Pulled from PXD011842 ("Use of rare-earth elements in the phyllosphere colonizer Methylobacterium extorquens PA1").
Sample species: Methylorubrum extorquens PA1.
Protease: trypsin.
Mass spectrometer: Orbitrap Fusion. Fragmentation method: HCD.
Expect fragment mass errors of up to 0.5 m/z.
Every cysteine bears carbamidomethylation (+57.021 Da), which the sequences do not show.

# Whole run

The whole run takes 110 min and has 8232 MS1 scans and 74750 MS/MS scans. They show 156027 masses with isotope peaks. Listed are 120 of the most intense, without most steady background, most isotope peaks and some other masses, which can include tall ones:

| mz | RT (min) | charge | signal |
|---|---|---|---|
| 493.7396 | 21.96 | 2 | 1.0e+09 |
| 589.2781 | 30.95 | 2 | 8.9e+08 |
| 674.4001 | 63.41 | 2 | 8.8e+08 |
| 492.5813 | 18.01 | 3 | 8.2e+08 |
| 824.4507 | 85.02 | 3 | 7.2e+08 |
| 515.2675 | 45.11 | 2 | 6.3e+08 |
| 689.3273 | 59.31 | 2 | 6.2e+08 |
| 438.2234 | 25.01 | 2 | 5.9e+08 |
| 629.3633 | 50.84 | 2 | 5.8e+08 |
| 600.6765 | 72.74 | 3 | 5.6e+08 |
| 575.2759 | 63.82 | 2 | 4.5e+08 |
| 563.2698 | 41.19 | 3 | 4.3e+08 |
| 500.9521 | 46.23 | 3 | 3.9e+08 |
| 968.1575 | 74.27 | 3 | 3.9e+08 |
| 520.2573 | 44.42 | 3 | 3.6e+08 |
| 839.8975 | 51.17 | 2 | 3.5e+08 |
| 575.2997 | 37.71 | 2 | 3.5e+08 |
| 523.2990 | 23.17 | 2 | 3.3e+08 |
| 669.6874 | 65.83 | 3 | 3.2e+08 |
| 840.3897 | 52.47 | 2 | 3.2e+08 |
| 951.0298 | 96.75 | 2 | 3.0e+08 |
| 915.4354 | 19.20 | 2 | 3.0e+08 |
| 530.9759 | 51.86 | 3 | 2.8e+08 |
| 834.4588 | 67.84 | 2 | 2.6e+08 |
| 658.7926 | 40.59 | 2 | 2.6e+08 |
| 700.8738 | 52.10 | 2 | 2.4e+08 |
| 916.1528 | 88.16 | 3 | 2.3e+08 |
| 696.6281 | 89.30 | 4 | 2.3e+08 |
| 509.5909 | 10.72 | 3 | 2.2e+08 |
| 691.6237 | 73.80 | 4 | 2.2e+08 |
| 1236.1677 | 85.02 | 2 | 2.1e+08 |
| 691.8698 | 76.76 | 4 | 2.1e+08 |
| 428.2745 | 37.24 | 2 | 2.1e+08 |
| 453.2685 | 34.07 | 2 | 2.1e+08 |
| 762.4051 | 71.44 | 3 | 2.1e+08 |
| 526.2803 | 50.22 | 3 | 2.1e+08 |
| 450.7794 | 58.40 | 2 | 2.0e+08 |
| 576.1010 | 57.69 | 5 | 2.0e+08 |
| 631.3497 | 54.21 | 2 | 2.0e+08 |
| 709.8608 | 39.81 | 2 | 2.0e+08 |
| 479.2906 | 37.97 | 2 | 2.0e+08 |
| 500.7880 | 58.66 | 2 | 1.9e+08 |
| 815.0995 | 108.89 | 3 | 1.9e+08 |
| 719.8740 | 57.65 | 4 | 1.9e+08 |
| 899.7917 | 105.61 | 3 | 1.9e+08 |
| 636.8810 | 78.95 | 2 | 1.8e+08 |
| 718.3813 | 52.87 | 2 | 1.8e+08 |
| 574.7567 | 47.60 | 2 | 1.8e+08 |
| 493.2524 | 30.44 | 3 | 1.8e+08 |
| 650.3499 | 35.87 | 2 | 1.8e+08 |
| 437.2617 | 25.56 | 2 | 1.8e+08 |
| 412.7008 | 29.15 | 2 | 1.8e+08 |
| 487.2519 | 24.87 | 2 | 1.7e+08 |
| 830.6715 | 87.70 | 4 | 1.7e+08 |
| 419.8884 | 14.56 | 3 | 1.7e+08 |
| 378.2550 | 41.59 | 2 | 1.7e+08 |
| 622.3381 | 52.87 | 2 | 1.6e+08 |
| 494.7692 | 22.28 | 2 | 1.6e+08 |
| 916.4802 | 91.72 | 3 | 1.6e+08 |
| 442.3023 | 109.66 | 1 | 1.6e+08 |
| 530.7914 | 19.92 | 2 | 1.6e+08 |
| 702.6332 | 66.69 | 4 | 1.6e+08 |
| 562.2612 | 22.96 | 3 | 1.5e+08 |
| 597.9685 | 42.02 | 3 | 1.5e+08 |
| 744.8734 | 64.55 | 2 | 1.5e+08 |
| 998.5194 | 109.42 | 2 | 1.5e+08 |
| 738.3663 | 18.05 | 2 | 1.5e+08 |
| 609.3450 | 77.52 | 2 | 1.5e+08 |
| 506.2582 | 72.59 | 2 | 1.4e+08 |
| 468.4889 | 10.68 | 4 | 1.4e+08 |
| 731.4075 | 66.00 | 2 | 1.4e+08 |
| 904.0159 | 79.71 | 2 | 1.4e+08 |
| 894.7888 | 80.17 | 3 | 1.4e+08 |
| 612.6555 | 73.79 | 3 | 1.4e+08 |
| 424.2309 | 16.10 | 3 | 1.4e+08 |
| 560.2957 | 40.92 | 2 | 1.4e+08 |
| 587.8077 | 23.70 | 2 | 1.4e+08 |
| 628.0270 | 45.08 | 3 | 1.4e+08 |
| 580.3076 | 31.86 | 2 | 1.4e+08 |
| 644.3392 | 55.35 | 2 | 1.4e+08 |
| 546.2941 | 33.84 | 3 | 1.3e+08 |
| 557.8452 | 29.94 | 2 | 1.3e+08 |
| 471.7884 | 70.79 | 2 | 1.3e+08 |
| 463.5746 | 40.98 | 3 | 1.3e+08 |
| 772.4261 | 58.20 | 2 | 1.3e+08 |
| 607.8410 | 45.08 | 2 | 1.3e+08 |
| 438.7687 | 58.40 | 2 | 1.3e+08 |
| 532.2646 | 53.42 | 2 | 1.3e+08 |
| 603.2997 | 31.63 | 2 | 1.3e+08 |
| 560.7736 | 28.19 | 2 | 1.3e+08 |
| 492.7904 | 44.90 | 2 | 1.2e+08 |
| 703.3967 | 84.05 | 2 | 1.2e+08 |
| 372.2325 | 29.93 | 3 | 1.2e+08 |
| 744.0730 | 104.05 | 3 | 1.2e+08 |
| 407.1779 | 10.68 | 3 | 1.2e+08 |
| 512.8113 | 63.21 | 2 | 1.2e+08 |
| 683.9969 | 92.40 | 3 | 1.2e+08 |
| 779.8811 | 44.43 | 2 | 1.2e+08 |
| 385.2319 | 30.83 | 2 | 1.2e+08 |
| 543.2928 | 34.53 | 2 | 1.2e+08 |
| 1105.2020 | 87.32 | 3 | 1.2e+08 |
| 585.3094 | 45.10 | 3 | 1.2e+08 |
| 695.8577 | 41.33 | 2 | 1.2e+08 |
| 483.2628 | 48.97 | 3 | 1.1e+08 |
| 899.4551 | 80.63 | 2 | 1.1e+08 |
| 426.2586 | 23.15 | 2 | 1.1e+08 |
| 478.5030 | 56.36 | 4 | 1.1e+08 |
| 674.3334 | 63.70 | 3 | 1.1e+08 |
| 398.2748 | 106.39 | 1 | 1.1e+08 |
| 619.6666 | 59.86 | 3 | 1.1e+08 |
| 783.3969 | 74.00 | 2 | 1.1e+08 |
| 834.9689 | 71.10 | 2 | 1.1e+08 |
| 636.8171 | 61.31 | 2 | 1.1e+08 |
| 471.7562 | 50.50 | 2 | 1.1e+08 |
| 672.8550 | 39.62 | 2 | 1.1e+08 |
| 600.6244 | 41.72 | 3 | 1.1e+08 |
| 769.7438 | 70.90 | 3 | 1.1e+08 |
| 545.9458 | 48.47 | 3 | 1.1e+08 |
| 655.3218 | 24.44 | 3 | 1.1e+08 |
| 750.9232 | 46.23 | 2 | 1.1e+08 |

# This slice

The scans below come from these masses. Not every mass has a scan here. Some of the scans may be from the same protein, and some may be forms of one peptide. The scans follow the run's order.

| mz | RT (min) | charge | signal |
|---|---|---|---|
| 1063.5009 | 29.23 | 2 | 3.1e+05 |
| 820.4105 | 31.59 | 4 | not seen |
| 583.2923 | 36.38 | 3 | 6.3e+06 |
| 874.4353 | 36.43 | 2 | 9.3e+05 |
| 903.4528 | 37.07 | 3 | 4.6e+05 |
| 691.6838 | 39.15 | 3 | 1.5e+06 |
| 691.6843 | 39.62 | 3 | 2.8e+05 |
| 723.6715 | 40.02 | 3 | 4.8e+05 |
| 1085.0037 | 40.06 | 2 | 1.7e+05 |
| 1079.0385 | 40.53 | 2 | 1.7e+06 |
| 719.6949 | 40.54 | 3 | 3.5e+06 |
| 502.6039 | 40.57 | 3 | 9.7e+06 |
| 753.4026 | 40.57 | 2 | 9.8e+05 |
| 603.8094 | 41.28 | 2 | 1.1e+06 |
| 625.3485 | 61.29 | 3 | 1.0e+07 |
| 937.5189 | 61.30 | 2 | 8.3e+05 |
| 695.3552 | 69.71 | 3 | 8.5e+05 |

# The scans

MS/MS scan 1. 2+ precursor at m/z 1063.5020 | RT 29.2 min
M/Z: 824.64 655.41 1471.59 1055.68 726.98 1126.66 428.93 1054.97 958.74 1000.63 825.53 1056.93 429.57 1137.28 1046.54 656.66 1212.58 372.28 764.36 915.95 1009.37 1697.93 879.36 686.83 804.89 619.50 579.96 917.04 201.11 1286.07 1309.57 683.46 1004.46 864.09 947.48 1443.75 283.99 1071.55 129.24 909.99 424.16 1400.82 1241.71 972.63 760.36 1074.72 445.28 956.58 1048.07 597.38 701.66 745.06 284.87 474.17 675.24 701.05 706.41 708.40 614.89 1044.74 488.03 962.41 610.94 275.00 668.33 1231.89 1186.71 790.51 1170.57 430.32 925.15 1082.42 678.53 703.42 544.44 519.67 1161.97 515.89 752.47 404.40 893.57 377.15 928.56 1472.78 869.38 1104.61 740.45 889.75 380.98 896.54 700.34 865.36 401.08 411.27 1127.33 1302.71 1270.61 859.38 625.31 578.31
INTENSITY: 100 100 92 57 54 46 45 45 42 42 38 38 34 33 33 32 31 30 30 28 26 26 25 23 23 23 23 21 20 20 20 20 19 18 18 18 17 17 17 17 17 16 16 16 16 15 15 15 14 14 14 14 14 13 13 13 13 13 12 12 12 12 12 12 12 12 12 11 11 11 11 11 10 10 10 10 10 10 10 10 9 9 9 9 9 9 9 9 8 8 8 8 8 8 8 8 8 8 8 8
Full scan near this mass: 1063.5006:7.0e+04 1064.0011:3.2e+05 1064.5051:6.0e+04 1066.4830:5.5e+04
Assignments: 129.24 = b2 or y1-18, 372.28 = b4 or y4, 411.27 = y5-18, 429.57 = y5, 655.41 = y7, 708.40 = y8-18, 928.56 = a9, 956.58 = b9, 1000.63 = y10, 1054.97 = prec-18^2, 1055.68 = b10, 1071.55 = y11, 1126.66 = b11, 1170.57 = y12, 1400.82 = b13, 1471.59 = b14, 1472.78 = b14 M+1, 1697.93 = b16
First choice: AGENEREAVVANCAPEGPAGK
Reliability: high, 99%

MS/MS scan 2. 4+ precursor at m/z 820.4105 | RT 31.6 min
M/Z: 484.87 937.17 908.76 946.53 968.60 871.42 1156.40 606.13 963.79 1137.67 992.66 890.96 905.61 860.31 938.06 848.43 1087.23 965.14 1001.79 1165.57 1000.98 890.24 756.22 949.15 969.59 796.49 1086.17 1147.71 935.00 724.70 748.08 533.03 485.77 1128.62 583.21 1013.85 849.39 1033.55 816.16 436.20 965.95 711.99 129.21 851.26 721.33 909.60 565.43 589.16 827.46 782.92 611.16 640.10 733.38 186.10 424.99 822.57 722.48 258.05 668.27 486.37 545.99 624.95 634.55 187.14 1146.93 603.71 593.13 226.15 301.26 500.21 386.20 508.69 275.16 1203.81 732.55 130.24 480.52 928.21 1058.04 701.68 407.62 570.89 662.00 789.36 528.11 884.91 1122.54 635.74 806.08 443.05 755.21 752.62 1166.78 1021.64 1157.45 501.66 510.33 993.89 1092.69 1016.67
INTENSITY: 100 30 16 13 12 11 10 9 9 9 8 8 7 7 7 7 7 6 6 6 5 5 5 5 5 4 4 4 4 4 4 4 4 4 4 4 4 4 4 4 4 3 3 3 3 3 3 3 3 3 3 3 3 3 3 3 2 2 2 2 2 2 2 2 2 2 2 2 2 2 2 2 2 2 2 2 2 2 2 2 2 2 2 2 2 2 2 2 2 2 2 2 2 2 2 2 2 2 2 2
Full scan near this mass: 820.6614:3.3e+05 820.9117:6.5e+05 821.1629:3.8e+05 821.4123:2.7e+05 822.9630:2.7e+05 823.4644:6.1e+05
Assignments: 275.16 = y3, 484.87 = y10^2, 606.13 = y20^3, 668.27 = b8, 871.42 = y9, 908.76 = y20^2, 937.17 = y21^2, 946.53 = y32^3, 968.60 = y10, 969.59 = y10 M+1, 1086.17 = y24^2, 1137.67 = a14, 1156.40 = b27^2 or y26-18^2, 1165.57 = b14
First choice: AGEQGPAGPQGSAGLQGPPGAAGPKGDPGPKGEQGAK
Reliability: high, 99%

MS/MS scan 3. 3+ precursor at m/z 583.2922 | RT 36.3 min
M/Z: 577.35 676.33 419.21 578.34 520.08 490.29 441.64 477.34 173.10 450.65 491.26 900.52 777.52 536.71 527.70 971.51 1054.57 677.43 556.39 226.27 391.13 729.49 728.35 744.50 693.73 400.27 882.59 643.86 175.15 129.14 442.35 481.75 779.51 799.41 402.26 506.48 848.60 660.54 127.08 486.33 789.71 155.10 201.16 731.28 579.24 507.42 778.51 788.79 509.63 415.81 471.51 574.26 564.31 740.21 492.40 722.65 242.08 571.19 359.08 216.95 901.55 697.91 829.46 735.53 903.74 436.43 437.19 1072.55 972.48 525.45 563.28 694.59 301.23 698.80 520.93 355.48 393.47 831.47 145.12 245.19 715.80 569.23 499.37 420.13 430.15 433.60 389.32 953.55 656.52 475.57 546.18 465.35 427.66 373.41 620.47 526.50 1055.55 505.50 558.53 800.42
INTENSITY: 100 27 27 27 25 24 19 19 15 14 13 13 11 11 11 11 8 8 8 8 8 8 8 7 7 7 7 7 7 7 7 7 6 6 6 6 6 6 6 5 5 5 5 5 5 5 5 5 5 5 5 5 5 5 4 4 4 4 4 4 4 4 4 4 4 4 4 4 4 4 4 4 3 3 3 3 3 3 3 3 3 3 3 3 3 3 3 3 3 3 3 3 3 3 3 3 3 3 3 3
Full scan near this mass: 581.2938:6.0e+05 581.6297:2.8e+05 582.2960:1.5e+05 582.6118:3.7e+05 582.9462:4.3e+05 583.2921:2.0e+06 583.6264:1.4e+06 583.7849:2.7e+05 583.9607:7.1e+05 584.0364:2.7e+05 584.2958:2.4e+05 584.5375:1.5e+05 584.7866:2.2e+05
Assignments: 145.12 = a2, 155.10 = b2-18, 173.10 = b2, 175.15 = y1, 402.26 = y3-17, 419.21 = y3, 420.13 = y3 M+1, 450.65 = b10^2, 477.34 = b11-18^2, 490.29 = y4, 527.70 = b12-18^2, 536.71 = b12^2, 577.35 = y5, 578.34 = y5 M+1, 676.33 = y6, 677.43 = y6 M+1, 728.35 = b8, 777.52 = y7, 778.51 = y7 M+1, 829.46 = b9, 848.60 = y8, 900.52 = b10, 971.51 = b11, 972.48 = b11 M+1, 1054.57 = b12-18, 1055.55 = b12-18 M+1, 1072.55 = b12
First choice: GDPGSKGETAATVSAPFR
Reliability: high, 99%

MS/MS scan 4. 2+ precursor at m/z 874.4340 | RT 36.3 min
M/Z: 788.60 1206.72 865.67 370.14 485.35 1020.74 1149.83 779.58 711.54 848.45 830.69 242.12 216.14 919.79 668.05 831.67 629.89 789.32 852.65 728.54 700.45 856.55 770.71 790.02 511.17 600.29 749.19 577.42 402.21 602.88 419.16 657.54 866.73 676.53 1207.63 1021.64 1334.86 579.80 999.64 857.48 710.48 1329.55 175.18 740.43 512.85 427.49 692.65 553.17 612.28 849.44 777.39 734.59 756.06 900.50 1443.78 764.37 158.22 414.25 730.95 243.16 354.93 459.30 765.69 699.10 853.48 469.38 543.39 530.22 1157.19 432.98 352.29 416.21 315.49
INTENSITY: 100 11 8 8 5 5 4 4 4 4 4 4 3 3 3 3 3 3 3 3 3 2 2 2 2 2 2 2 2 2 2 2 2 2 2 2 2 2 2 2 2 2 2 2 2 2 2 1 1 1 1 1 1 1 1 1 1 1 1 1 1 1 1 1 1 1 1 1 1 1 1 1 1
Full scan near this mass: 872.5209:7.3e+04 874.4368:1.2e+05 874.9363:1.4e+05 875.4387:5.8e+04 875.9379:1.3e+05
The same neutral mass as scan 3, in a different charge state and at about the same time. The peaks in common include that scan's b8, y5 and y8.
Assignments: 242.12 = a3, 511.17 = y10^2, 577.42 = y5, 668.05 = y13^2, 700.45 = a8, 728.54 = b8, 788.60 = y16^2, 830.69 = y8-18, 848.45 = y8, 849.44 = y8 M+1, 865.67 = prec-18^2, 919.79 = y9, 1020.74 = y10, 1021.64 = y10 M+1, 1149.83 = y11, 1206.72 = y12, 1207.63 = y12 M+1
First choice: GDPGSKGETAATVSAPFR
Reliability: high, 99%

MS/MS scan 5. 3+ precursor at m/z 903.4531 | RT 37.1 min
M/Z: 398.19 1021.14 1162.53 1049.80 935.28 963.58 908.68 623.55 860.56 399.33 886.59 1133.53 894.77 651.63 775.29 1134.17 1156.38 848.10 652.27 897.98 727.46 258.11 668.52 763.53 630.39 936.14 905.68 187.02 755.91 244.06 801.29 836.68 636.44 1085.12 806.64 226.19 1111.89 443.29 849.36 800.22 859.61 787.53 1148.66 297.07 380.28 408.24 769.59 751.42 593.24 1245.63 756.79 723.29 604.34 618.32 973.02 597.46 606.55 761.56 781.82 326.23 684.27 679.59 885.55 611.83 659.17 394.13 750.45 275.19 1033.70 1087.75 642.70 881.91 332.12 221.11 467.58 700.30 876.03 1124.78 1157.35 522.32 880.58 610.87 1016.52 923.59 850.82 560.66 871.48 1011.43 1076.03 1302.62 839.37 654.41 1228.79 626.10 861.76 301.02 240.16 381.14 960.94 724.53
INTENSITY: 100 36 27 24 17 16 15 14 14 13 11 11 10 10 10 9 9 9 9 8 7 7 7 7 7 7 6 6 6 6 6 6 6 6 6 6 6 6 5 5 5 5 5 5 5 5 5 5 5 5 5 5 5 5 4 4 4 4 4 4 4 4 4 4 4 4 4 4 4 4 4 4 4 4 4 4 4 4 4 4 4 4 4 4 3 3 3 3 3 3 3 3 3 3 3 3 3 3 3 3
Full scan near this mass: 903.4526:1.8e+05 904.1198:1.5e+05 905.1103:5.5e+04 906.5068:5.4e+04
Relative to scan 2, the neutral mass is about 570.28 Da lighter. Moved by the same mass, divided by the ion's charge: scan 2's y10 to 398.19 (y4 here), y20^2 to 623.55 (y14^2 here), y21^2 to 651.63 (y15^2 here).
Assignments: 244.06 = y2, 258.11 = b3, 398.19 = y4, 399.33 = y4 M+1, 443.29 = b5, 623.55 = y14^2, 651.63 = y15^2, 775.29 = y27^3, 908.68 = y21^2, 923.59 = y10, 963.58 = y22-18^2, 1021.14 = y23^2, 1049.80 = y24^2, 1085.12 = y25^2, 1133.53 = y26^2, 1148.66 = y13, 1156.38 = b27^2, 1162.53 = y27^2, 1245.63 = y14, 1302.62 = y15
First choice: AGEQGPAGPQGSAGLQGPPGAAGPKGDPGPK
Reliability: high, 99%

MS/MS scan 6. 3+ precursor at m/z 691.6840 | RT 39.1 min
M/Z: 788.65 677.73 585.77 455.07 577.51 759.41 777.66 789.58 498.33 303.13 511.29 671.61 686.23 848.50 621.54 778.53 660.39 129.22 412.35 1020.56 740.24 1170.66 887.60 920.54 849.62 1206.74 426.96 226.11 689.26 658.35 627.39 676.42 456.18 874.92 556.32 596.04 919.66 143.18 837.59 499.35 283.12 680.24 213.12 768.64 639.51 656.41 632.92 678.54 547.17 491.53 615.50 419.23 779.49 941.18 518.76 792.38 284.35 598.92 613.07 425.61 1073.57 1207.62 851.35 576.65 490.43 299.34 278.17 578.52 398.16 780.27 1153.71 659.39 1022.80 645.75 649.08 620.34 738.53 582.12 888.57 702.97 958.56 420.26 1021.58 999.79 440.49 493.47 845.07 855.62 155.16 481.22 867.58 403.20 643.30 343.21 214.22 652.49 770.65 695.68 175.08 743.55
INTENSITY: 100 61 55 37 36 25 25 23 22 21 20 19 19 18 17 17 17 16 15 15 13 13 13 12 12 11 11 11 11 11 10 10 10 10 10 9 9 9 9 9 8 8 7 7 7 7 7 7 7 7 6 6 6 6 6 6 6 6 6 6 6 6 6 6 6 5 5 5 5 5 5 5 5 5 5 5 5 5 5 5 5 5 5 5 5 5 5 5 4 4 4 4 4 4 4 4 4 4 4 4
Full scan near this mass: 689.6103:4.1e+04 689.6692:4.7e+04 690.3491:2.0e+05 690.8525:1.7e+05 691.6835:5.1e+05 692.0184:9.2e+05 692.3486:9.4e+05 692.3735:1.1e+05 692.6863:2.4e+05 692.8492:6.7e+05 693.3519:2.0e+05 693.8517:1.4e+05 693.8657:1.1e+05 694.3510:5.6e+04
Assignments: 155.16 = b2, 175.08 = y1, 419.23 = y3, 490.43 = y4, 498.33 = b5, 499.35 = b5 M+1, 577.51 = y5, 578.52 = y5 M+1, 649.08 = b14^2, 652.49 = b7, 658.35 = y6-18, 676.42 = y6, 740.24 = y15^2 or b16-18^2, 759.41 = y7-18, 777.66 = y7, 788.65 = y16^2, 848.50 = y8, 849.62 = y8 M+1, 874.92 = y18^2, 919.66 = y9, 1020.56 = y10, 1021.58 = y10 M+1, 1206.74 = y12
First choice: GPK(carb)GDPGSKGETAATVSAPFR
Reliability: low, 40%
Next best: (carb)-GPKGDPGSKGETAATVSAPFR (very low, 25%); GPKGDPGSK(carb)GETAATVSAPFR (very low, 15%); anything else (very low, 20%)
Same sequence; the site is what is uncertain.

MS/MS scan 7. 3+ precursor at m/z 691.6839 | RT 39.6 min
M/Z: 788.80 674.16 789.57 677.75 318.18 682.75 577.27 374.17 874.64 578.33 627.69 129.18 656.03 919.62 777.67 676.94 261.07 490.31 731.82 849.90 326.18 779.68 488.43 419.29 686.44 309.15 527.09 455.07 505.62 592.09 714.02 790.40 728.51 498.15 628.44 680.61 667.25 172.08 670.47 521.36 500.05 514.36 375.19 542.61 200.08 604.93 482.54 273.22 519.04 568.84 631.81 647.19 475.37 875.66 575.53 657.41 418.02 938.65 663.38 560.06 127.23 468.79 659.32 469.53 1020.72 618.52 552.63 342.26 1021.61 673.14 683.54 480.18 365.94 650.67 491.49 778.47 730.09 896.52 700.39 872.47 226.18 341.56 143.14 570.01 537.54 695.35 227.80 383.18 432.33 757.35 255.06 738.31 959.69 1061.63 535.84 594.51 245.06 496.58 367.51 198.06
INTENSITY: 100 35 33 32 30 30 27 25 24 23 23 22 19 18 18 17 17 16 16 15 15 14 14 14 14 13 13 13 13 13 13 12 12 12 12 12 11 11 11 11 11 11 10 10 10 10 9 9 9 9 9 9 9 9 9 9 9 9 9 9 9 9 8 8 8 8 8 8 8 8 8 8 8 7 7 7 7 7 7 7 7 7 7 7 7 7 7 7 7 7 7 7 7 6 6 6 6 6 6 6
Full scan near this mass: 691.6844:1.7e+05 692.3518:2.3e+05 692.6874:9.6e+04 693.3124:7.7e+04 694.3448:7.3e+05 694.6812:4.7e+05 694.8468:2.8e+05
Against scan 3, this peptide measures about 325.18 Da heavier. Shared peaks include that scan's y3 and y4. Moved by the same mass: scan 3's b2 to 498.15 (b5 here).
Assignments: 198.06 = b2, 309.15 = b3-17 or b10^3, 326.18 = b3, 383.18 = b4, 419.29 = y3, 480.18 = b5-18, 490.31 = y4, 498.15 = b5, 575.53 = y11^2, 577.27 = y5 or b6-18, 788.80 = y16^2, 874.64 = y18^2, 919.62 = y9, 938.65 = y19^2, 1020.72 = y10
First choice: (carb)-GPKGDPGSKGETAATVSAPFR
Reliability: fairly high, 85%
Next best: anything else (very low, 15%)

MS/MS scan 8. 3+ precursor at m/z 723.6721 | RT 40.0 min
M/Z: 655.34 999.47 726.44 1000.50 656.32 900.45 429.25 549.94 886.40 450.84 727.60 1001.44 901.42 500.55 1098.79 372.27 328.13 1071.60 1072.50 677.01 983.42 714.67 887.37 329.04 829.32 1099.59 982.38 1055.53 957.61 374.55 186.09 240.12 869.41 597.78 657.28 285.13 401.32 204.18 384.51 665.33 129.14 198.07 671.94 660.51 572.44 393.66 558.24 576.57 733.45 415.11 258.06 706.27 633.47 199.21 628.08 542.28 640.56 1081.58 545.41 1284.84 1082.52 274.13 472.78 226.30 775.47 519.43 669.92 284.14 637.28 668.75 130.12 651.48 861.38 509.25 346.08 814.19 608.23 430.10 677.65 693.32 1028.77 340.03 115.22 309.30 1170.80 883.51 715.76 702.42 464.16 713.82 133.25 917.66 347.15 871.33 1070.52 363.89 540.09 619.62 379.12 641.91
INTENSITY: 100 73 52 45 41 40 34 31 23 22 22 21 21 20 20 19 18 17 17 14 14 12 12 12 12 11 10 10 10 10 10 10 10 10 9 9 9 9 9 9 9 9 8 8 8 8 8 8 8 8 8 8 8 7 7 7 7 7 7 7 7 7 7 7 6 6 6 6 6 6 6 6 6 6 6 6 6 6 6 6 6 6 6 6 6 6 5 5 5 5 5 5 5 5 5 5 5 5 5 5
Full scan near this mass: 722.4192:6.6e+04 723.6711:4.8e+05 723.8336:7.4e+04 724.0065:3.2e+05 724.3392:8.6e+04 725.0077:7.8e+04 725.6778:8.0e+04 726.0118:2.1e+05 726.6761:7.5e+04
Assignments: 115.22 = b1, 129.14 = y1-18, 186.09 = y2-18, 204.18 = y2, 372.27 = y4, 415.11 = b4, 429.25 = y5, 430.10 = y5 M+1, 450.84 = b8^2, 500.55 = b9^2 or y10^2, 549.94 = b10^2, 558.24 = y6, 655.34 = y7, 656.32 = y7 M+1, 726.44 = y8, 727.60 = y8 M+1, 829.32 = b7, 869.41 = y9-17 or y17-17^2, 886.40 = y9, 887.37 = y9 M+1, 900.45 = b8, 901.42 = b8 M+1, 982.38 = b9-17 or y10-18, 983.42 = b19^2 or y10-17, 999.47 = b9 or y19^2, 1071.60 = y11, 1081.58 = b10-17
First choice: (carb)-AGENEREAVVANCAPEGPAGK
Reliability: very low, 35%
Next best: anything else (medium, 65%)

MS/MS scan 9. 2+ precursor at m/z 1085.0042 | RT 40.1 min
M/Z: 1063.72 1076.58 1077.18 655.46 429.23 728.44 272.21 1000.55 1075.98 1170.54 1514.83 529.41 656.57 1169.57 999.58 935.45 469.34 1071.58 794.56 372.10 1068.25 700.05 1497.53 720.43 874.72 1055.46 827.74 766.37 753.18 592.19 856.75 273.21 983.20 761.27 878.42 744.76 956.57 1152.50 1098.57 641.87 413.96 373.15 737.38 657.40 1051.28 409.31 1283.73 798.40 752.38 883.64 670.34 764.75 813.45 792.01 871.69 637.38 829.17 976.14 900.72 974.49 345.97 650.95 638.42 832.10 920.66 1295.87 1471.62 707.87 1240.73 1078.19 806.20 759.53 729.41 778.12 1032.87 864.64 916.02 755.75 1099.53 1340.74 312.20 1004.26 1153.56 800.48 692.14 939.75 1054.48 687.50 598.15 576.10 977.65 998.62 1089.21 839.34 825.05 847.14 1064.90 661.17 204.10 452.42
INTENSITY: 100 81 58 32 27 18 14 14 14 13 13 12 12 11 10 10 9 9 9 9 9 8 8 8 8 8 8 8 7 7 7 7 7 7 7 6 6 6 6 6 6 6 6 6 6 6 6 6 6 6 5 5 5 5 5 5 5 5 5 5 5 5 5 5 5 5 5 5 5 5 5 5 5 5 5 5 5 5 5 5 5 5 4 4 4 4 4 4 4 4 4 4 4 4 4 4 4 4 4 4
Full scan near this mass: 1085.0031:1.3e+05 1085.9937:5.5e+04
Assignments: 204.10 = y2, 372.10 = y4, 429.23 = y5, 637.38 = y7-18, 655.46 = y7, 656.57 = y7 M+1, 700.05 = b6, 999.58 = b9, 1000.55 = y10, 1054.48 = y11-17, 1071.58 = y11, 1075.98 = prec-18^2, 1098.57 = b10, 1099.53 = b10 M+1, 1169.57 = b11, 1170.54 = y12, 1283.73 = b12, 1340.74 = y14, 1497.53 = b14-17, 1514.83 = b14
First choice: (carb)-AGENEREAVVANCAPEGPAGK
Reliability: low, 45%
Next best: anything else (low, 55%)

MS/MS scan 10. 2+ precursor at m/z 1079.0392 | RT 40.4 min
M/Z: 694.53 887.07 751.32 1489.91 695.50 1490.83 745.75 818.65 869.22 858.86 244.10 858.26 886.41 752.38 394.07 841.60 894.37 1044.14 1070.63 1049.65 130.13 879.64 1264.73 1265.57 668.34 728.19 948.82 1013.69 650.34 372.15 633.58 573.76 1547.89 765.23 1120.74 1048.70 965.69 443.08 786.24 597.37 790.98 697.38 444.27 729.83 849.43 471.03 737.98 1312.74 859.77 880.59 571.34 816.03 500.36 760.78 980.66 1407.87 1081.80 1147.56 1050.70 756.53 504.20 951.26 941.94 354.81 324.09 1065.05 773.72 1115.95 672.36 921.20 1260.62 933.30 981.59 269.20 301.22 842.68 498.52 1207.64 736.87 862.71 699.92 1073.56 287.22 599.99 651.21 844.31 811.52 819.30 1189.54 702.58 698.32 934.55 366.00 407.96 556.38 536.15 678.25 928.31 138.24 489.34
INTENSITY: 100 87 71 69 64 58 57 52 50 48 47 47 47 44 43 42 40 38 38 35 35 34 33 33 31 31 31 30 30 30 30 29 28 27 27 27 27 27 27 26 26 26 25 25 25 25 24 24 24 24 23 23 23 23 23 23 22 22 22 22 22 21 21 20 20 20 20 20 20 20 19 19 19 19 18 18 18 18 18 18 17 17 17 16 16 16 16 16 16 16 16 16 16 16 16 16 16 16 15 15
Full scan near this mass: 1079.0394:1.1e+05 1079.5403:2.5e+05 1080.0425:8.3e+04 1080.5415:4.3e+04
Relative to scan 5, the neutral mass is about 551.27 Da lighter. Recurring here: that scan's y2. Shifted by that mass, divided by the ion's charge: scan 5's y10 to 372.15 (y4 here), y13 to 597.37 (y7 here), y14 to 694.53 (y8 here), y15 to 751.32 (y9 here), y23^2 to 745.75 (y17^2 here).
Assignments: 244.10 = y2, 301.22 = y3, 372.15 = y4, 443.08 = b5 or y5, 500.36 = y6, 597.37 = y7, 650.34 = b8-18, 668.34 = b8, 694.53 = y8, 745.75 = y17^2, 751.32 = y9, 752.38 = y9 M+1, 765.23 = b9 or y18-18^2, 858.26 = y20^2, 879.64 = y10, 880.59 = y10 M+1, 886.41 = y21^2, 1049.65 = y12, 1050.70 = y12 M+1, 1120.74 = y13, 1147.56 = b14-18, 1207.64 = y14, 1260.62 = b15-18, 1264.73 = y15, 1265.57 = y15 M+1, 1489.91 = y17, 1490.83 = y17 M+1
First choice: AGEQGPAGPQGSAGLQGPPGAAGPK
Reliability: high, 99%

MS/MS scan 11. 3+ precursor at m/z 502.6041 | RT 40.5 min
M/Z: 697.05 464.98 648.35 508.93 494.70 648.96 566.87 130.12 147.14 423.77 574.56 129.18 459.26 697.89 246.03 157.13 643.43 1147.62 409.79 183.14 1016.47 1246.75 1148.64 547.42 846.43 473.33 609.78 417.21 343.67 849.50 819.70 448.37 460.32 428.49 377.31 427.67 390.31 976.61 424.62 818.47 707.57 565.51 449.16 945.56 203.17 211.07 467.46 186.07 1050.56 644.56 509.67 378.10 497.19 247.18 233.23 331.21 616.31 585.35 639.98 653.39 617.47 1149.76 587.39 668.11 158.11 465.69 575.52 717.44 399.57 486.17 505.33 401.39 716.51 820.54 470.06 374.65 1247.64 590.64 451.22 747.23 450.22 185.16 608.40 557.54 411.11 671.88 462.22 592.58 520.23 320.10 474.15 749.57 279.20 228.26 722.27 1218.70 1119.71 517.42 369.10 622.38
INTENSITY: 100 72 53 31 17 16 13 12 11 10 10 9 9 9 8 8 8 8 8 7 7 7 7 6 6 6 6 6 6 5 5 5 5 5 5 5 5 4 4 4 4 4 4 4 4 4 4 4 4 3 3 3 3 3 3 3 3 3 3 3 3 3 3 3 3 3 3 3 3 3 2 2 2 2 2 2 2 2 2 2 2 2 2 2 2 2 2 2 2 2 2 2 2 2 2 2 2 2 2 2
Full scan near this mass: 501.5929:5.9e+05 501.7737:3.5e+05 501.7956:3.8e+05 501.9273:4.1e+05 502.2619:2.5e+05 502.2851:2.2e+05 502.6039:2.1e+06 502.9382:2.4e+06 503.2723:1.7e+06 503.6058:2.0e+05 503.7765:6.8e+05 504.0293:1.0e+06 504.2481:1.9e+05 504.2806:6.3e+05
Assignments: 129.18 = y1-18, 130.12 = y1-17, 147.14 = y1, 183.14 = a2, 211.07 = b2, 246.03 = y2, 377.31 = y3, 448.37 = y4, 459.26 = y12-18^3 or y12-17^3, 464.98 = y12^3, 547.42 = y5, 566.87 = y10^2, 648.35 = y11^2, 697.05 = y12^2, 976.61 = y9
First choice: LPYRPATCVAMVK
Reliability: high, 99%

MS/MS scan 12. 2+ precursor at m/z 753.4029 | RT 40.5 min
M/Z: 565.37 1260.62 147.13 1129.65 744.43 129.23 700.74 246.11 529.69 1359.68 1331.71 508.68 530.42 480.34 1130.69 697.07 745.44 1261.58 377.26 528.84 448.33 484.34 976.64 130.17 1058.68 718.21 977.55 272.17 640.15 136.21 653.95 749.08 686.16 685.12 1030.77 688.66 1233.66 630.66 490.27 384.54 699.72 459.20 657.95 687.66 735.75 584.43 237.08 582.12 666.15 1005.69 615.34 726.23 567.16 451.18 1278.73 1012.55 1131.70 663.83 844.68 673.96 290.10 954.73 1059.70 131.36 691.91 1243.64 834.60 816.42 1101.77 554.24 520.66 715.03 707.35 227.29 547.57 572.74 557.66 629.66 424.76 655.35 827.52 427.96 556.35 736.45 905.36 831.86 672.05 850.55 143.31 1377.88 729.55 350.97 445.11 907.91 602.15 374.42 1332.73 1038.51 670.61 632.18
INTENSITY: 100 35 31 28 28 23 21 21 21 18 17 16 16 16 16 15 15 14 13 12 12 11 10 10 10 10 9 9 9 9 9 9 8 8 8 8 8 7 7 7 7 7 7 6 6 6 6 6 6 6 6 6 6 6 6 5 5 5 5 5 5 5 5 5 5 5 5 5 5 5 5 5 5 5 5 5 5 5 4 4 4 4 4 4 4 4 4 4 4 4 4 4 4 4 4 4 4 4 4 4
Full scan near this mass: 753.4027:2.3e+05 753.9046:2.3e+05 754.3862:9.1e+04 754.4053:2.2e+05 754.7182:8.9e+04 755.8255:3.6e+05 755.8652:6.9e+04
The same neutral mass as scan 11, at another charge and at about the same time. The peaks in common include that scan's y1, y2, y3, y4, y5, y9 and y12^2.
Assignments: 129.23 = y1-18, 136.21 = immonium Y, 147.13 = y1, 246.11 = y2, 374.42 = b3, 377.26 = y3, 448.33 = y4, 530.42 = b4, 547.57 = y5, 565.37 = b10^2, 697.07 = y12^2, 707.35 = y6, 744.43 = prec-18^2, 976.64 = y9, 1058.68 = b9, 1059.70 = b9 M+1, 1129.65 = b10, 1130.69 = b10 M+1, 1243.64 = b11-17, 1260.62 = b11, 1261.58 = b11 M+1, 1278.73 = y11-17, 1331.71 = a12, 1359.68 = b12
First choice: LPYRPATCVAMVK
Reliability: high, 99%

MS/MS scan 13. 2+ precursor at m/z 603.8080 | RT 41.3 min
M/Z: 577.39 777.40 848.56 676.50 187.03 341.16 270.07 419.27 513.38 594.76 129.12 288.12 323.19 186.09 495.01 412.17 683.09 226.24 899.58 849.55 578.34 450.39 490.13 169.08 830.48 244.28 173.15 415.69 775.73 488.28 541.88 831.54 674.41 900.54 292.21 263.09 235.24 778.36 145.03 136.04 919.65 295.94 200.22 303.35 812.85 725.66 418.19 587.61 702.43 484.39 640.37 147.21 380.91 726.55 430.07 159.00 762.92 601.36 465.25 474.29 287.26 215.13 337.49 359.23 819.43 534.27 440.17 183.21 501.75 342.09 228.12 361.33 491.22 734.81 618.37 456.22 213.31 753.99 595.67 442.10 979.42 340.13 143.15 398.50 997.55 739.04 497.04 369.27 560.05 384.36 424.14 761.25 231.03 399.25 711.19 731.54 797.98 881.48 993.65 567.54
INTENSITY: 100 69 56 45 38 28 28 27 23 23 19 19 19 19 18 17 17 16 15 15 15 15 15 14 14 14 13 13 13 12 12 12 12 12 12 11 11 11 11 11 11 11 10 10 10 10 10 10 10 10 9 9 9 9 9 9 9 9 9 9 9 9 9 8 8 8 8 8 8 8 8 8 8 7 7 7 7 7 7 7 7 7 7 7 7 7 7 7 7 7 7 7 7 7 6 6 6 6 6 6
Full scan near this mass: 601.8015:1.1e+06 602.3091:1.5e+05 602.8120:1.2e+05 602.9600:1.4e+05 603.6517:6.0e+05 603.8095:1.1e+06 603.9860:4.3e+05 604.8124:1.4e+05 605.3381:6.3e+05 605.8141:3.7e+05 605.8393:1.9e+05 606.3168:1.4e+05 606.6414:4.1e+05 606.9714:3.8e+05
Relative to scan 4, the neutral mass is about 541.25 Da lighter. Shared peaks include scan 4's y5, y8 and y9. Moved by the same mass: scan 4's b8 to 187.03 (b2 here).
Assignments: 159.00 = a2, 169.08 = b2-18, 187.03 = b2, 270.07 = b3-18, 288.12 = b3, 341.16 = b4-18, 359.23 = b4, 412.17 = b5-18, 419.27 = y3, 430.07 = b5, 490.13 = y4, 577.39 = y5, 578.34 = y5 M+1, 594.76 = prec-18^2, 676.50 = y6, 777.40 = y7, 778.36 = y7 M+1, 848.56 = y8, 849.55 = y8 M+1, 919.65 = y9
First choice: GETAATVSAPFR
Reliability: high, 99%

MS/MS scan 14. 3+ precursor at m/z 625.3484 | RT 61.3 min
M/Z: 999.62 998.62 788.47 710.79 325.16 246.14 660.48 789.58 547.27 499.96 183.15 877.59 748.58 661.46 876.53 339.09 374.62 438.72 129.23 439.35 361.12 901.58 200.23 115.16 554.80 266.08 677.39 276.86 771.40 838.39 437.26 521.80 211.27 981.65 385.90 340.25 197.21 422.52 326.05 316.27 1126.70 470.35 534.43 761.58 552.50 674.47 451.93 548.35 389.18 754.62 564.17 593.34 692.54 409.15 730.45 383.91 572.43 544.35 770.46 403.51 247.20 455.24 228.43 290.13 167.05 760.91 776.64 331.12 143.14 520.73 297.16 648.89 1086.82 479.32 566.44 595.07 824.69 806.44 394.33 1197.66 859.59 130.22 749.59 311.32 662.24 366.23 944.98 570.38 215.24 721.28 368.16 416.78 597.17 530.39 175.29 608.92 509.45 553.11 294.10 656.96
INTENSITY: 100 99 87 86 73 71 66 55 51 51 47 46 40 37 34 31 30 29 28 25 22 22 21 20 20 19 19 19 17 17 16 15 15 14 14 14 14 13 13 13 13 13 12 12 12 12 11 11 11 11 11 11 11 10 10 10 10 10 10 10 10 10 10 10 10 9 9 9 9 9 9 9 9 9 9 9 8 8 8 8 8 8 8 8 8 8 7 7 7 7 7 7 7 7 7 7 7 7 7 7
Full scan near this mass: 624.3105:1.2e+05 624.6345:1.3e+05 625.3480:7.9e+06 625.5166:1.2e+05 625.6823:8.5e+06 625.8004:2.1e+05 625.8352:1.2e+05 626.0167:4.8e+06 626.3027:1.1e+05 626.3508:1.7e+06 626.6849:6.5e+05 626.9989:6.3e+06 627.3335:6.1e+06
Assignments: 175.29 = y1, 183.15 = b2-17, 200.23 = b2, 228.43 = b5^2, 246.14 = y2, 276.86 = b6^2, 325.16 = b7^2, 361.12 = y3, 368.16 = b4, 374.62 = b8^2, 438.72 = b9^2, 455.24 = b5, 499.96 = y8^2, 530.39 = y4-17, 547.27 = y4, 548.35 = y4 M+1, 552.50 = b6, 564.17 = y9^2, 660.48 = y5, 661.46 = y5 M+1, 710.79 = y12^2, 730.45 = b8-18, 748.58 = b8, 749.59 = b8 M+1, 770.46 = y6-18, 771.40 = y6-17, 788.47 = y6, 789.58 = y6 M+1, 876.53 = b9, 901.58 = y7, 998.62 = y8, 1086.82 = b11, 1126.70 = y9
First choice: AKAPSPPVQPIQIWDAR
Reliability: high, 99%

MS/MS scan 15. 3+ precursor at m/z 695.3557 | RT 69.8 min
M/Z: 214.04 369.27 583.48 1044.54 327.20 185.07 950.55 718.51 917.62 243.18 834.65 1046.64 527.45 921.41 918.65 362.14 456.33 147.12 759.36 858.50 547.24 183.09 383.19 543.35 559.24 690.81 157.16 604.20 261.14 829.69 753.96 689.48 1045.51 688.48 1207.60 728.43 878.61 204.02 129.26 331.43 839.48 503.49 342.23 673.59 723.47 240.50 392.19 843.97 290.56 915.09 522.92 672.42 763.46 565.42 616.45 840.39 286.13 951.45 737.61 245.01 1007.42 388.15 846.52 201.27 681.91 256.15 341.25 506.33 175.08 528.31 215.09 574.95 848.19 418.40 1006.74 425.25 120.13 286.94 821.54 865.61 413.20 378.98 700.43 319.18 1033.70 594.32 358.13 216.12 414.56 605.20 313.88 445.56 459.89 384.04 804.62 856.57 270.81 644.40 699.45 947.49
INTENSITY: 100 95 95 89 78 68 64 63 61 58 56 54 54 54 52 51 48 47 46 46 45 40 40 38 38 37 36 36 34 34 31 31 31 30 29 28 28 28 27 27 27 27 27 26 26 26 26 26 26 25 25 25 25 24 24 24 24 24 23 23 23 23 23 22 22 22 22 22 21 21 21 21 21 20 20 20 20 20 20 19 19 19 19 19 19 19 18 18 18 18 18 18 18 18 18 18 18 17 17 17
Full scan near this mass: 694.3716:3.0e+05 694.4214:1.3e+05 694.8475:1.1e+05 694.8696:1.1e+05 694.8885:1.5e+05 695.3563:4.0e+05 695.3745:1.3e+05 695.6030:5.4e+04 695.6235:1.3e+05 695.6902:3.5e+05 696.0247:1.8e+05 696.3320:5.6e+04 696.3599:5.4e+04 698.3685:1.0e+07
Assignments: 157.16 = a2 or y1-18, 175.08 = y1, 185.07 = b2, 256.15 = b3, 341.25 = y3-18 or a4, 342.23 = y3-17, 369.27 = b4, 522.92 = y10^2, 559.24 = y5, 604.20 = y11^2, 688.48 = y6, 689.48 = prec-18^3, 737.61 = y13^2, 759.36 = y7, 763.46 = b14^2, 858.50 = y15^2, 915.09 = y16^2, 947.49 = y9, 950.55 = y17^2, 1044.54 = y10, 1045.51 = y10 M+1, 1207.60 = y11
First choice: LAALELEHYPGMAEAEIAR
Reliability: high, 99%

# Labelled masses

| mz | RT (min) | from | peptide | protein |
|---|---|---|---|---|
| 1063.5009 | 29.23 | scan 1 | AGENEREAVVANCAPEGPAGK | Collagen-like protein (A0A2N9AX65) |
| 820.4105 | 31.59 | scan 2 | AGEQGPAGPQGSAGLQGPPGAAGPKGDPGPKGEQGAK | Collagen-like protein (A0A2N9AX65) |
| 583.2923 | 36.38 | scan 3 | GDPGSKGETAATVSAPFR | Collagen-like protein (A0A2N9AX65) |
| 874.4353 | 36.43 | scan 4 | GDPGSKGETAATVSAPFR | Collagen-like protein (A0A2N9AX65) |
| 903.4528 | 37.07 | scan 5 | AGEQGPAGPQGSAGLQGPPGAAGPKGDPGPK | Collagen-like protein (A0A2N9AX65) |
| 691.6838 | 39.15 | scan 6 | GPK(carb)GDPGSKGETAATVSAPFR (only a guess) | Collagen-like protein (A0A2N9AX65), if the peptide is right |
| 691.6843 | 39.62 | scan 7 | (carb)-GPKGDPGSKGETAATVSAPFR | Collagen-like protein (A0A2N9AX65) |
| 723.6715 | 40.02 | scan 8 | (carb)-AGENEREAVVANCAPEGPAGK (only a guess) | Collagen-like protein (A0A2N9AX65), if the peptide is right |
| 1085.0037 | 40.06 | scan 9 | (carb)-AGENEREAVVANCAPEGPAGK (only a guess) | Collagen-like protein (A0A2N9AX65), if the peptide is right |
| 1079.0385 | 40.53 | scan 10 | AGEQGPAGPQGSAGLQGPPGAAGPK | Collagen-like protein (A0A2N9AX65) |
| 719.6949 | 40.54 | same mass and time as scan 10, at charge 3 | AGEQGPAGPQGSAGLQGPPGAAGPK | Collagen-like protein (A0A2N9AX65) |
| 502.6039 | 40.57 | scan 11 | LPYRPATCVAMVK | Collagen-like protein (A0A2N9AX65) |
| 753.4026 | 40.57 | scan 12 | LPYRPATCVAMVK | Collagen-like protein (A0A2N9AX65) |
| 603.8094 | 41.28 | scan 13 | GETAATVSAPFR | Collagen-like protein (A0A2N9AX65) |
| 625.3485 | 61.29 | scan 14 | AKAPSPPVQPIQIWDAR | Collagen-like protein (A0A2N9AX65) |
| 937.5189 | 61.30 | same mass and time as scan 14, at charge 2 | AKAPSPPVQPIQIWDAR | Collagen-like protein (A0A2N9AX65) |
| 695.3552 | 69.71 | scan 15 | LAALELEHYPGMAEAEIAR | moaE |

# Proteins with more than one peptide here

- Scans 1, 2, 3, 4, 5, 7, 10, 11, 12, 13 and 14: 9 peptides of Collagen-like protein (TK0001_5335, A0A2N9AX65, Methylorubrum extorquens). These scans cover residues 52-68, 107-177 and 220-240 of its 297 residues. Scans 6, 8 and 9 may belong here too.